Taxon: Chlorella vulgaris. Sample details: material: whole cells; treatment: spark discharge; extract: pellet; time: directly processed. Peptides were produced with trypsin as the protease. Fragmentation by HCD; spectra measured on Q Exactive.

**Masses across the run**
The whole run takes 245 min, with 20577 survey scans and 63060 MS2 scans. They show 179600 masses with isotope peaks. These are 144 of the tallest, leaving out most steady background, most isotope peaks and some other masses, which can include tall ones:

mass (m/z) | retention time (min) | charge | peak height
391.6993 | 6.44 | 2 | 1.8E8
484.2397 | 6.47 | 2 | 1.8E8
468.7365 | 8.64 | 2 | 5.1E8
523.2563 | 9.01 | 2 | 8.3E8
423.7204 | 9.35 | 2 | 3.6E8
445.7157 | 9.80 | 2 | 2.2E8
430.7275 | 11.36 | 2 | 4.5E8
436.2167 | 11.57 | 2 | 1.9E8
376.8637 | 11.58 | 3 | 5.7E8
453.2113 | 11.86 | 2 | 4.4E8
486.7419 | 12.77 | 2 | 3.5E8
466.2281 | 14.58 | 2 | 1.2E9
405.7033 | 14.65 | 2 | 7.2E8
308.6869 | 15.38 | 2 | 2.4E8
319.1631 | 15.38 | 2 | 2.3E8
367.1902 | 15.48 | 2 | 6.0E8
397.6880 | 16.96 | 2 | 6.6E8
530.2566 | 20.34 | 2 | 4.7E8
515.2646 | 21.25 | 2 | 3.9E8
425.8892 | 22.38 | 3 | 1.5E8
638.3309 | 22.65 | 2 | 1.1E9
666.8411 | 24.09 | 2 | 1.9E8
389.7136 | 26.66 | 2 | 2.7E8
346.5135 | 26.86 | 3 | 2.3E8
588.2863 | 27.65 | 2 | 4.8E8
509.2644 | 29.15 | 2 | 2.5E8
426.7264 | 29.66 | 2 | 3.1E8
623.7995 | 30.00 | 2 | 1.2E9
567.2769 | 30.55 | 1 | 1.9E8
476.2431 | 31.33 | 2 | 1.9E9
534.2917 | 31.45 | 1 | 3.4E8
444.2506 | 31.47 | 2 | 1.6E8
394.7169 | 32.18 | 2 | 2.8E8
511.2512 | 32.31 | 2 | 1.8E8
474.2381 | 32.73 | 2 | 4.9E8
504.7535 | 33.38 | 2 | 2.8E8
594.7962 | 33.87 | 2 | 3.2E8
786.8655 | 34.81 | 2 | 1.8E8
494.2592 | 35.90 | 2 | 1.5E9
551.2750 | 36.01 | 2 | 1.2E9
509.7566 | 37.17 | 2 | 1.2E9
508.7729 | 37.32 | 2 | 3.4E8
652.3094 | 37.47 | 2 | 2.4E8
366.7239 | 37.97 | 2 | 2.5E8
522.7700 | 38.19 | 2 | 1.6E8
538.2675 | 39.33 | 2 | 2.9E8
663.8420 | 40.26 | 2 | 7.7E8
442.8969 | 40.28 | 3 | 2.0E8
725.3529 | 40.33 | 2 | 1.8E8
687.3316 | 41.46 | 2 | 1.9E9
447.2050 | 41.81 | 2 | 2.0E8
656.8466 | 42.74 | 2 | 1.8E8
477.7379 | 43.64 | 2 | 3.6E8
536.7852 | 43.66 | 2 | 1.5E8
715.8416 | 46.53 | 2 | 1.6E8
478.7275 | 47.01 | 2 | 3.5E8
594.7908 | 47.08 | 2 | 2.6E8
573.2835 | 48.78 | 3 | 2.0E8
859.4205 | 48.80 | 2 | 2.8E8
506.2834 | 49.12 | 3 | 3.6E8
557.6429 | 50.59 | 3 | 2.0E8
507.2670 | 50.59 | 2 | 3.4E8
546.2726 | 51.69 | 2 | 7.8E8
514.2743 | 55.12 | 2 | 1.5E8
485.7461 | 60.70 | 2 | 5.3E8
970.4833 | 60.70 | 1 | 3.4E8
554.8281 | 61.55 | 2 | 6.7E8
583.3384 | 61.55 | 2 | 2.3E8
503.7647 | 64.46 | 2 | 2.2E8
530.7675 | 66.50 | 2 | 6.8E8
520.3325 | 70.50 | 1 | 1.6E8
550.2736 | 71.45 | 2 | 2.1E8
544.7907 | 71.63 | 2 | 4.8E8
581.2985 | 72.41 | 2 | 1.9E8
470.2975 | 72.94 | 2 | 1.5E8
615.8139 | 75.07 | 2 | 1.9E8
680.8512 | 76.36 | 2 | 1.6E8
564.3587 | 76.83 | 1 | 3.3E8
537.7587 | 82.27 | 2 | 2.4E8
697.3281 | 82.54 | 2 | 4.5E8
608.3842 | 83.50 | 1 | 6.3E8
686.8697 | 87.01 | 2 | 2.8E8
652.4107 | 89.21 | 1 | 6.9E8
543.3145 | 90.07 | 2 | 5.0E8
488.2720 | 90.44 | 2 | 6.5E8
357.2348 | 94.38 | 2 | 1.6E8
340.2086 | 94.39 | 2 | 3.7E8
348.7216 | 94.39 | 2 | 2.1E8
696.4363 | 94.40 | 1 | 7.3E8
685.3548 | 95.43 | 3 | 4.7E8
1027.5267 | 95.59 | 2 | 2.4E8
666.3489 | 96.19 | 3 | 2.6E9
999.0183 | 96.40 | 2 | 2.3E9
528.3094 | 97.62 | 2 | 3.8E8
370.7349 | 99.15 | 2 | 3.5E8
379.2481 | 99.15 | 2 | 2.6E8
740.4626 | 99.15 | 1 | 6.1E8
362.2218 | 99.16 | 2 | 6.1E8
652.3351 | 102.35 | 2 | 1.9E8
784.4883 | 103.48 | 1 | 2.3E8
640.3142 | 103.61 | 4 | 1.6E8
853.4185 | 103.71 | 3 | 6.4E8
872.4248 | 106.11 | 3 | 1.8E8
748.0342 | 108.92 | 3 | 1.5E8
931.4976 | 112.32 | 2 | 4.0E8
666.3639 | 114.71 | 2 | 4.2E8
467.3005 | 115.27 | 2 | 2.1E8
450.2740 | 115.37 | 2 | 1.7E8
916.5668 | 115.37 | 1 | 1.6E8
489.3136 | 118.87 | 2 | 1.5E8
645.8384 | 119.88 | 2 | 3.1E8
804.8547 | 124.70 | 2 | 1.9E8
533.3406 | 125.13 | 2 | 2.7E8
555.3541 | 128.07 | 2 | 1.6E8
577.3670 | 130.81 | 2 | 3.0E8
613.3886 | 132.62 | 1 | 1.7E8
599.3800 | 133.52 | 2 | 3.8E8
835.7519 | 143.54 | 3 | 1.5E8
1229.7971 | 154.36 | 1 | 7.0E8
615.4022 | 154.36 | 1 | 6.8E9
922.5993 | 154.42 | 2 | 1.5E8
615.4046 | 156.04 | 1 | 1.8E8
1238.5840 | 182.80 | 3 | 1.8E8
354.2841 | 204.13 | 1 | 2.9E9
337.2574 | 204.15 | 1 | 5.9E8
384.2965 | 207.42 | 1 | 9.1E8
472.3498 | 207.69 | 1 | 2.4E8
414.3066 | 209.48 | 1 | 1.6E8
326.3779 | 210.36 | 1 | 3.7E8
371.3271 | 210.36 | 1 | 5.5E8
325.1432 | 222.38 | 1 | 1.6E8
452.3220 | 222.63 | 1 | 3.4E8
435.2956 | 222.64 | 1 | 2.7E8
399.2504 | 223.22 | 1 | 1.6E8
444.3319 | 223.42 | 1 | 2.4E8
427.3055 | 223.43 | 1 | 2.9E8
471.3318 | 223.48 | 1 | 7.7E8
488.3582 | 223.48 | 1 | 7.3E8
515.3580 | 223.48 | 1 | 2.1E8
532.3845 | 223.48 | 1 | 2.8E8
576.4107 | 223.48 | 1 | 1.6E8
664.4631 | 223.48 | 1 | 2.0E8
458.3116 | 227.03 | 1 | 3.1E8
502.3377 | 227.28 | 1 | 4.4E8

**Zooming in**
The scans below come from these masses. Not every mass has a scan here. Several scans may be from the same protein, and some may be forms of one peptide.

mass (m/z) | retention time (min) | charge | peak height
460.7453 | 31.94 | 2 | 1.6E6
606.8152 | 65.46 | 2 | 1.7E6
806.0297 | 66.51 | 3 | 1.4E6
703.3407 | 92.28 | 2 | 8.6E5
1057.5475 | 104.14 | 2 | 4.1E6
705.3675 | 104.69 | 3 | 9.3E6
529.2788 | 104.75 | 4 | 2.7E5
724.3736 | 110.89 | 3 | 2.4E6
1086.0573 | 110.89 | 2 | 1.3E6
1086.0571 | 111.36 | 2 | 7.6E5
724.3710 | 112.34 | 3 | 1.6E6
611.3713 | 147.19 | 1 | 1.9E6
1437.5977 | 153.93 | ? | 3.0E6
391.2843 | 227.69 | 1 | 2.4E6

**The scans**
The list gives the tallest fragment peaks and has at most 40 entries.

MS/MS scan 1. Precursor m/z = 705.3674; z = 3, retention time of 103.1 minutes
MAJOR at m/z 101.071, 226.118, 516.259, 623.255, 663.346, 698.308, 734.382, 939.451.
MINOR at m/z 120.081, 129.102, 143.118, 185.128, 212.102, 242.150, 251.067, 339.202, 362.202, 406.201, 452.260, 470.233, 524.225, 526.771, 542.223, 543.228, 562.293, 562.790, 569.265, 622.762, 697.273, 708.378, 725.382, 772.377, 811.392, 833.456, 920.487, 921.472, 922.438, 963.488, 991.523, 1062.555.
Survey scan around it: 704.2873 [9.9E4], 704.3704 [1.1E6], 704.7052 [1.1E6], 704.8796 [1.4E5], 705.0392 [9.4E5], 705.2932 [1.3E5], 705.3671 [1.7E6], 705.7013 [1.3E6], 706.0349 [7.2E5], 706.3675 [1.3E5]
Putative peptide: NPQTGAELQIAASVAPGFSAGK (0.98)
Peak identities: y4 (362.20) | y7 +PGF (663.35) | y8 +A (734.38) | y9 +V (833.46) | y10 +S (920.49) | y11 +A (991.52) | y12 +A (1062.56) | b2 +NP (212.10) | b6 (569.27) | b7 +E (698.31) | b8 +L (811.39) | b9 +Q (939.45) | y1-18 (129.10) | internal IA (185.13) | internal PQ (226.12) | internal LQ (242.15) | Q immonium (101.07) | F immonium (120.08)

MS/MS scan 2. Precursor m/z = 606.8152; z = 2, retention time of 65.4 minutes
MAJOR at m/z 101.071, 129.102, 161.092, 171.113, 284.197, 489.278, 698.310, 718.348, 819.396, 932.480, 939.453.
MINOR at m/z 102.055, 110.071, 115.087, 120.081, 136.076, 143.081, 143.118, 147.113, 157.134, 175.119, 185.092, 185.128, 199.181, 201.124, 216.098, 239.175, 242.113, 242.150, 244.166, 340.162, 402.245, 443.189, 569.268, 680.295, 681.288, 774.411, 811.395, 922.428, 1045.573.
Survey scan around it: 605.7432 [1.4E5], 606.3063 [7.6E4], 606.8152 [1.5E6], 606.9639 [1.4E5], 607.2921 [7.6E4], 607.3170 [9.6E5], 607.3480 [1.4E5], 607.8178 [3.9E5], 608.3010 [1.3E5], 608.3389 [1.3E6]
Relative to scan 1, the neutral mass is about 901.46 Da lighter. Shared peaks include that scan's b6, b7, b8 and b9. Moved by the same mass: that scan's y12 to 161.09 (y2 here).
Putative peptide: NPQTGAELQIAA (0.99)
Peak identities: y2 +AA (161.09) | b3 +NPQ (340.16) | b6 +TGA (569.27) | b7 +E (698.31) | b8 +L (811.40) | b9 +Q (939.45) | y2-18 (143.08) | b7-18 (680.30) | b7-17 (681.29) | b9-17 (922.43) | Q immonium (101.07) | E immonium (102.06)

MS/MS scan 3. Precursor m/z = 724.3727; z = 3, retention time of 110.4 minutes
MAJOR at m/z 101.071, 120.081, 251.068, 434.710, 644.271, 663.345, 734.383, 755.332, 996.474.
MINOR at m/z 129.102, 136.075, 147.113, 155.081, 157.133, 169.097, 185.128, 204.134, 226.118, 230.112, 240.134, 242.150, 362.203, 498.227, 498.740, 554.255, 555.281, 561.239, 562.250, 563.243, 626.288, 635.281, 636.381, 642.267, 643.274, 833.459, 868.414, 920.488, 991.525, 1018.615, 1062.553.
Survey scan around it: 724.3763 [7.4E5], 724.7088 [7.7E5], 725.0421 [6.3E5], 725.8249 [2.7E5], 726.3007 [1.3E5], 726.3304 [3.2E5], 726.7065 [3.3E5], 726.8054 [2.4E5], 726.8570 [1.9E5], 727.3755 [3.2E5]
Against scan 1, this peptide measures about 57.02 Da heavier. Recurring here: scan 1's y4, y7, y8, y10, y11 and y12. Moved by the same mass: that scan's b6 to 626.29, b7 to 755.33, b8 to 868.41, b9 to 996.47.
Putative peptide: [Carbamidomethyl]-NPQTGAELQIAASVAPGFSAGK (0.65)
Peak identities: y1 +K (147.11) | y2 +G (204.13) | y4 +SA (362.20) | y7 +PGF (663.35) | y8 +A (734.38) | y10 +SV (920.49) | y11 +A (991.53) | y12 +A (1062.55) | b4 (498.23) | b6 +GA (626.29) | b7 +E (755.33) | b8 +L (868.41) | b9 +Q (996.47) | y1-18 (129.10) | internal PG (155.08) | internal IA-28 (157.13) | internal AP (169.10) | internal IA (185.13) | internal PQ (226.12) | internal QT (230.11) | internal LQ (242.15) | Q immonium (101.07) | F immonium (120.08)

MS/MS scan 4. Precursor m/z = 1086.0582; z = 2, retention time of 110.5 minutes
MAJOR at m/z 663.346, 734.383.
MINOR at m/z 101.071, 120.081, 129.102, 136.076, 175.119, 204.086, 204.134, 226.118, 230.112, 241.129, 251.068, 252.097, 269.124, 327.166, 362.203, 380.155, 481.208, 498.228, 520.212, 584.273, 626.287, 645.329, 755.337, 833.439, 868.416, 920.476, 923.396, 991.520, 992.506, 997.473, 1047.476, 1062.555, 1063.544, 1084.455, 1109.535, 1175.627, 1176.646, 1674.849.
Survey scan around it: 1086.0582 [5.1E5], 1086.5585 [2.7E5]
Compared with scan 1, the neutral mass is about 57.02 Da heavier. Shared peaks include that scan's y4, y7, y8, y9, y10, y11 and y12. Moved by the same mass: that scan's b2 to 269.12, b6 to 626.29, b7 to 755.34, b8 to 868.42.
Putative peptide: [Carbamidomethyl]-NPQTGAELQIAASVAPGFSAGK (0.65)
Peak identities: y2 +GK (204.13) | y4 +SA (362.20) | y7 +PGF (663.35) | y8 +A (734.38) | y9 +V (833.44) | y10 +S (920.48) | y11 +A (991.52) | y12 +A (1062.56) | y13 +I (1175.63) | b2 +[Carbamidomethyl]-NP (269.12) | b4 +QT (498.23) | b6 +GA (626.29) | b7 +E (755.34) | b8 +L (868.42) | y1-18 (129.10) | y7-18 (645.33) | b2-17 (252.10) | b3-17 (380.16) | b4-17 (481.21) | a2 (241.13) | internal PQ (226.12) | internal QT (230.11) | internal PQT (327.17) | Q immonium (101.07) | F immonium (120.08)

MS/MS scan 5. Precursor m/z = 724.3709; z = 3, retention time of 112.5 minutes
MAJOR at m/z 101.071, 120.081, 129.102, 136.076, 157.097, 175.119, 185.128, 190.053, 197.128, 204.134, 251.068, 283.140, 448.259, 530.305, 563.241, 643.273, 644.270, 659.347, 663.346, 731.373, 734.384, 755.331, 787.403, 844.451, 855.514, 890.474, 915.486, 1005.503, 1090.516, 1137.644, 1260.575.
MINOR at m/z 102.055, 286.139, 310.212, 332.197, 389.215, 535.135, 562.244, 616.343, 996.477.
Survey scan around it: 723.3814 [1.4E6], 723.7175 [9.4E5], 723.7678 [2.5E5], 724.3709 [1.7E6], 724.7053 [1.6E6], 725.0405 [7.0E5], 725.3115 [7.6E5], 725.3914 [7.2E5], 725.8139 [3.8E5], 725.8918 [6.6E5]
Putative peptide: [Carbamidomethyl]-NPQTGAELQIAASVAPGFSAGK (0.35)
Peak identities: y2 +GK (204.13) | y7 (663.35) | y8 +A (734.38) | b7 (755.33) | b9 +LQ (996.48) | y1-18 (129.10) | Q immonium (101.07) | E immonium (102.06) | F immonium (120.08)

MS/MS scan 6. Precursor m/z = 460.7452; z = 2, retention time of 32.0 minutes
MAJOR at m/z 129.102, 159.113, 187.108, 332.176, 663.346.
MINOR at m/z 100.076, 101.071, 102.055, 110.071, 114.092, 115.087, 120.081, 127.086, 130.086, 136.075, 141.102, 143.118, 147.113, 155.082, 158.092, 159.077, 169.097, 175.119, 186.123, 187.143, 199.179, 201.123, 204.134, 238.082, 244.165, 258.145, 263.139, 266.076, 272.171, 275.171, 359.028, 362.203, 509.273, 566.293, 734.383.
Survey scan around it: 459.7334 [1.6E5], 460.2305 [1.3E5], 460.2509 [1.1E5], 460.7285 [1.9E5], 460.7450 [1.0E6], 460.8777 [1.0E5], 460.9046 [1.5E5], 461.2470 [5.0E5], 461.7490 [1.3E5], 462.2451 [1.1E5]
Relative to scan 1, this peptide measures about 1193.60 Da lighter. The peaks in common include scan 1's y4, y7 and y8.
Putative peptide: SVAPGFSAGK (0.99)
Peak identities: y1 +K (147.11) | y2 +G (204.13) | y3 +A (275.17) | y4 +S (362.20) | y5 +F (509.27) | y6 +G (566.29) | y7 +P (663.35) | y7^2 (332.18) | y8 +A (734.38) | b2 +SV (187.11) | b3 +A (258.15) | y1-18 (129.10) | y1-17 (130.09) | y2-18 (186.12) | b2-18 (169.10) | a2 (159.11) | internal PG-28 (127.09) | internal PG (155.08) | internal SA (159.08) | F immonium (120.08)

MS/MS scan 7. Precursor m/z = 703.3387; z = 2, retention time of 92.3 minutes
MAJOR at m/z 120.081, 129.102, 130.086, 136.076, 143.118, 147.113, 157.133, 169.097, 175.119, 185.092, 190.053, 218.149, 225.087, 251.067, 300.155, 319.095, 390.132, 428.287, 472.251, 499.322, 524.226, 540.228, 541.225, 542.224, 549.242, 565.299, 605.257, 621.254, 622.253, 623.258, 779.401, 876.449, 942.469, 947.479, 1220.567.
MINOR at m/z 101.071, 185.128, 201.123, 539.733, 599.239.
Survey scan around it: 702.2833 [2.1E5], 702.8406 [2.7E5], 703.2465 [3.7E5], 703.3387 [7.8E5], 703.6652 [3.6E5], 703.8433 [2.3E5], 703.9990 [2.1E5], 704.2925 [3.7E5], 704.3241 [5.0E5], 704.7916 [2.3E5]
Putative peptide: ALDYYYQALER at M+1 (0.70)
Peak identities: y1 +R (175.12) | y6 (779.40) | y7 +Y (942.47) | y9 +DY (1220.57) | b2 +AL (185.13) | b3 +D (300.16) | a2 (157.13) | Q immonium (101.07) | Y immonium (136.08)

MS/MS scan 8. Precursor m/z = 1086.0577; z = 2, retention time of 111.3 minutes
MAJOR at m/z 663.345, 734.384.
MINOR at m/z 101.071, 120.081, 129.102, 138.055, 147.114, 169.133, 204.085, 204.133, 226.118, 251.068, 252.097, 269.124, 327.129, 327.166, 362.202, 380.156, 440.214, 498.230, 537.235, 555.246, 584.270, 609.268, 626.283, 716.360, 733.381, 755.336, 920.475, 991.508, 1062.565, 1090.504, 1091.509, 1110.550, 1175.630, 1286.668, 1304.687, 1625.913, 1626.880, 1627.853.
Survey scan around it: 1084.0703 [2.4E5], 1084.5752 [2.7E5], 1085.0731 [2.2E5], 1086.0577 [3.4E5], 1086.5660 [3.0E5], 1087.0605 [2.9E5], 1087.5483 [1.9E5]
Against scan 1, this peptide measures about 57.02 Da heavier. Recurring here: scan 1's y4, y7, y8, y10, y11 and y12. Shifted by that mass: scan 1's b2 to 269.12, b6 to 626.28, b7 to 755.34.
Putative peptide: [Carbamidomethyl]-NPQTGAELQIAASVAPGFSAGK (0.55)
Peak identities: y1 +K (147.11) | y2 +G (204.13) | y4 +SA (362.20) | y7 +PGF (663.35) | y8 +A (734.38) | y10 +SV (920.48) | y11 +A (991.51) | y12 +A (1062.57) | y13 +I (1175.63) | b2 +[Carbamidomethyl]-NP (269.12) | b4 +QT (498.23) | b5 +G (555.25) | b6 +A (626.28) | b7 +E (755.34) | y1-18 (129.10) | y8-18 (716.36) | y14-17 (1286.67) | b2-17 (252.10) | b3-17 (380.16) | b5-18 (537.24) | b6-17 (609.27) | internal PQ (226.12) | internal PQT (327.17) | Q immonium (101.07) | F immonium (120.08)

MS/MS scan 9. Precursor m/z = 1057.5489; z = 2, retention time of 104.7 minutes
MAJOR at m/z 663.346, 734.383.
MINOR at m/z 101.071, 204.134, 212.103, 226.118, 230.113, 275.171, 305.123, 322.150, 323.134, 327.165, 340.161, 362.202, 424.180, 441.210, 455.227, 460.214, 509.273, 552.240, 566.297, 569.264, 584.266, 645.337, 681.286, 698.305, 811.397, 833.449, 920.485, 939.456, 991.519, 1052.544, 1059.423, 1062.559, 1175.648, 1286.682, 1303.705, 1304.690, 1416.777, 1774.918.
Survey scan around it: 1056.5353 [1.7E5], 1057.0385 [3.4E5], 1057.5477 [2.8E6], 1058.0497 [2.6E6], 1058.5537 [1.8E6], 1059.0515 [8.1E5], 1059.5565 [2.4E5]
Same neutral mass as scan 1, in a different charge state, but 2 min later. Recurring here: that scan's b9, y4, y7, y8, y9, y10, y11 and y12.
Putative peptide: NPQTGAELQIAASVAPGFSAGK (0.99)
Peak identities: y2 +GK (204.13) | y3 +A (275.17) | y4 +S (362.20) | y5 +F (509.27) | y6 +G (566.30) | y7 +P (663.35) | y8 +A (734.38) | y9 +V (833.45) | y10 +S (920.49) | y11 +A (991.52) | y12 +A (1062.56) | y13 +I (1175.65) | y14 +Q (1303.71) | y15 +L (1416.78) | y19 (1774.92) | b2 +NP (212.10) | b3 +Q (340.16) | b4 +T (441.21) | b6 +GA (569.26) | b7 +E (698.31) | b8 +L (811.40) | b9 +Q (939.46) | b10 +I (1052.54) | y7-18 (645.34) | y14-17 (1286.68) | b3-18 (322.15) | b3-17 (323.13) | b4-17 (424.18) | b6-17 (552.24) | b7-17 (681.29) | internal PQ (226.12) | internal QT (230.11) | internal PQT (327.17) | internal PQTGA (455.23) | internal PQTGAE (584.27) | Q immonium (101.07)

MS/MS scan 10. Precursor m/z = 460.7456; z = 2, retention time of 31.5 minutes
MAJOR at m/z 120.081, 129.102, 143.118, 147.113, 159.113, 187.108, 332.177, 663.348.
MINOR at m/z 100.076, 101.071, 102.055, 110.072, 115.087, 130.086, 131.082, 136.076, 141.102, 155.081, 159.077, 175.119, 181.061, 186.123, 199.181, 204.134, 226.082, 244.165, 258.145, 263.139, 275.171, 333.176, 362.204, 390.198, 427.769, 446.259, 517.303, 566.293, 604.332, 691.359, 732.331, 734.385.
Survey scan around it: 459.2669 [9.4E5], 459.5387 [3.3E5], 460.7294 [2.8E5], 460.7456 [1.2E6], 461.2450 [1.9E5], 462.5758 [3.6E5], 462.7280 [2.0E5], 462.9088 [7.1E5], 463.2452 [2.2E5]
Same precursor as scan 6. Shared peaks include that scan's y1, y2, y3, y4, y6, y7, y7^2 and y8.
Putative peptide: SVAPGFSAGK (0.99)
Peak identities: y1 +K (147.11) | y2 +G (204.13) | y3 +A (275.17) | y4 +S (362.20) | y6 +GF (566.29) | y7 +P (663.35) | y7^2 (332.18) | y8 +A (734.39) | b2 +SV (187.11) | b3 +A (258.15) | y1-18 (129.10) | y1-17 (130.09) | y2-18 (186.12) | a2 (159.11) | internal SA-28 (131.08) | internal PG (155.08) | internal SA (159.08) | F immonium (120.08)

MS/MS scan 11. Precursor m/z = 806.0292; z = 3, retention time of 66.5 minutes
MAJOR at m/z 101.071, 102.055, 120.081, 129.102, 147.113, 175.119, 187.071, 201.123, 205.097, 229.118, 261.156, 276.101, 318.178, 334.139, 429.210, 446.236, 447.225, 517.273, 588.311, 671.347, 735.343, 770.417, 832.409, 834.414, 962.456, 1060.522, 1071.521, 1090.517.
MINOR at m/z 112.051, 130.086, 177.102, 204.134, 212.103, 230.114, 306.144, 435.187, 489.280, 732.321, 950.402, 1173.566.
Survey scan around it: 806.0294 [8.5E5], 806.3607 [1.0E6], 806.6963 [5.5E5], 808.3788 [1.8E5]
Putative peptide: FGELSSEAETQM[Oxidation]QQVM[Oxidation]AAQGGGK (0.99)
Peak identities: y1 +K (147.11) | y2 +G (204.13) | y3 +G (261.16) | y4 +G (318.18) | y5 +Q (446.24) | y6 +A (517.27) | y7 +A (588.31) | y8 +M[Oxidation] (735.34) | y9 +V (834.41) | b2 +FG (205.10) | b3 +E (334.14) | b4 +L (447.23) | b9 (950.40) | y1-18 (129.10) | y1-17 (130.09) | y8-64 (671.35) | y9-64 (770.42) | y12-64 (1173.57) | b4-18 (429.21) | b7-18 (732.32) | a2 (177.10) | a3 (306.14) | internal GE (187.07) | internal LS (201.12) | internal TQ-18 (212.10) | internal TQ (230.11) | internal QM[Oxidation] (276.10) | Q immonium (101.07) | E immonium (102.06) | F immonium (120.08)

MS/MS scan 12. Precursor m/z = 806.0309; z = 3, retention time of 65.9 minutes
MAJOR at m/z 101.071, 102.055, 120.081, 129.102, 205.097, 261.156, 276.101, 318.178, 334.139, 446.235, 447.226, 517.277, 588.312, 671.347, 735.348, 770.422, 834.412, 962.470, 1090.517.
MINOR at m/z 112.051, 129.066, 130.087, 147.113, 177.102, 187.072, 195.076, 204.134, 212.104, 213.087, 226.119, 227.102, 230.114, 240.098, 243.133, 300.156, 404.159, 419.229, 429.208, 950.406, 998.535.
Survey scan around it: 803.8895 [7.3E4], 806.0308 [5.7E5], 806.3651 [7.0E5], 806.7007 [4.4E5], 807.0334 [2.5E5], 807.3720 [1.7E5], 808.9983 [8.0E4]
The same precursor as scan 11. Shared peaks include that scan's y2, y3, y4, y5, y6, y7, y8 and y9.
Putative peptide: FGELSSEAETQM[Oxidation]QQVM[Oxidation]AAQGGGK (0.99)
Peak identities: y1 +K (147.11) | y2 +G (204.13) | y3 +G (261.16) | y4 +G (318.18) | y5 +Q (446.24) | y6 +A (517.28) | y7 +A (588.31) | y8 +M[Oxidation] (735.35) | y9 +V (834.41) | y10 +Q (962.47) | y11 +Q (1090.52) | b2 +FG (205.10) | b3 +E (334.14) | b4 +L (447.23) | b9 (950.41) | y1-18 (129.10) | y1-17 (130.09) | y8-64 (671.35) | b4-18 (429.21) | a2 (177.10) | a4 (419.23) | internal GE (187.07) | internal TQ-18 (212.10) | internal TQ (230.11) | internal EL (243.13) | internal QM[Oxidation] (276.10) | internal GEL (300.16) | internal QM[Oxidation]Q (404.16) | Q immonium (101.07) | E immonium (102.06) | F immonium (120.08)

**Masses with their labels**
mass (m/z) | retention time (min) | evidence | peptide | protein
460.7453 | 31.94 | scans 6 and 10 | SVAPGFSAGK | Uncharacterized protein (A0A9D4TM70)
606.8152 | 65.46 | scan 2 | NPQTGAELQIAA | Uncharacterized protein (A0A9D4TM70)
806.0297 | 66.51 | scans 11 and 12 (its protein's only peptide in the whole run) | FGELSSEAETQM[Oxidation]QQVM[Oxidation]AAQGGGK | Mitochondrial import inner membrane translocase subunit (A0A9D4Z025) (rests on one peptide)
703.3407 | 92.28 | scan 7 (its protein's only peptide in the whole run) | ALDYYYQALER at M+1 (uncertain) | ycf3, if the peptide is right (rests on one peptide)
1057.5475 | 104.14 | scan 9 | NPQTGAELQIAASVAPGFSAGK | Uncharacterized protein (A0A9D4TM70)
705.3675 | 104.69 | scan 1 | NPQTGAELQIAASVAPGFSAGK | Uncharacterized protein (A0A9D4TM70)
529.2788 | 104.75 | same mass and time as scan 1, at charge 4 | NPQTGAELQIAASVAPGFSAGK | Uncharacterized protein (A0A9D4TM70)
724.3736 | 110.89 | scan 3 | [Carbamidomethyl]-NPQTGAELQIAASVAPGFSAGK (uncertain) | Uncharacterized protein (A0A9D4TM70), if the peptide is right
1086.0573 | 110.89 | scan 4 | [Carbamidomethyl]-NPQTGAELQIAASVAPGFSAGK (uncertain) | Uncharacterized protein (A0A9D4TM70), if the peptide is right
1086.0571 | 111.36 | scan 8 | [Carbamidomethyl]-NPQTGAELQIAASVAPGFSAGK (uncertain) | Uncharacterized protein (A0A9D4TM70), if the peptide is right
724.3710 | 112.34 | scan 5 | [Carbamidomethyl]-NPQTGAELQIAASVAPGFSAGK (only a guess) | Uncharacterized protein (A0A9D4TM70), if the peptide is right
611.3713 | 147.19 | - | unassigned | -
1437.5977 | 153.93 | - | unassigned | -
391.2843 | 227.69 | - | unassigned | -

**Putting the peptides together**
- Scans 1, 2, 6, 9 and 10: 3 peptides of Uncharacterized protein (D9Q98_005558, A0A9D4TM70). These scans cover residues 104-125 of its 137 residues. Scans 3, 4, 5 and 8 may belong here too.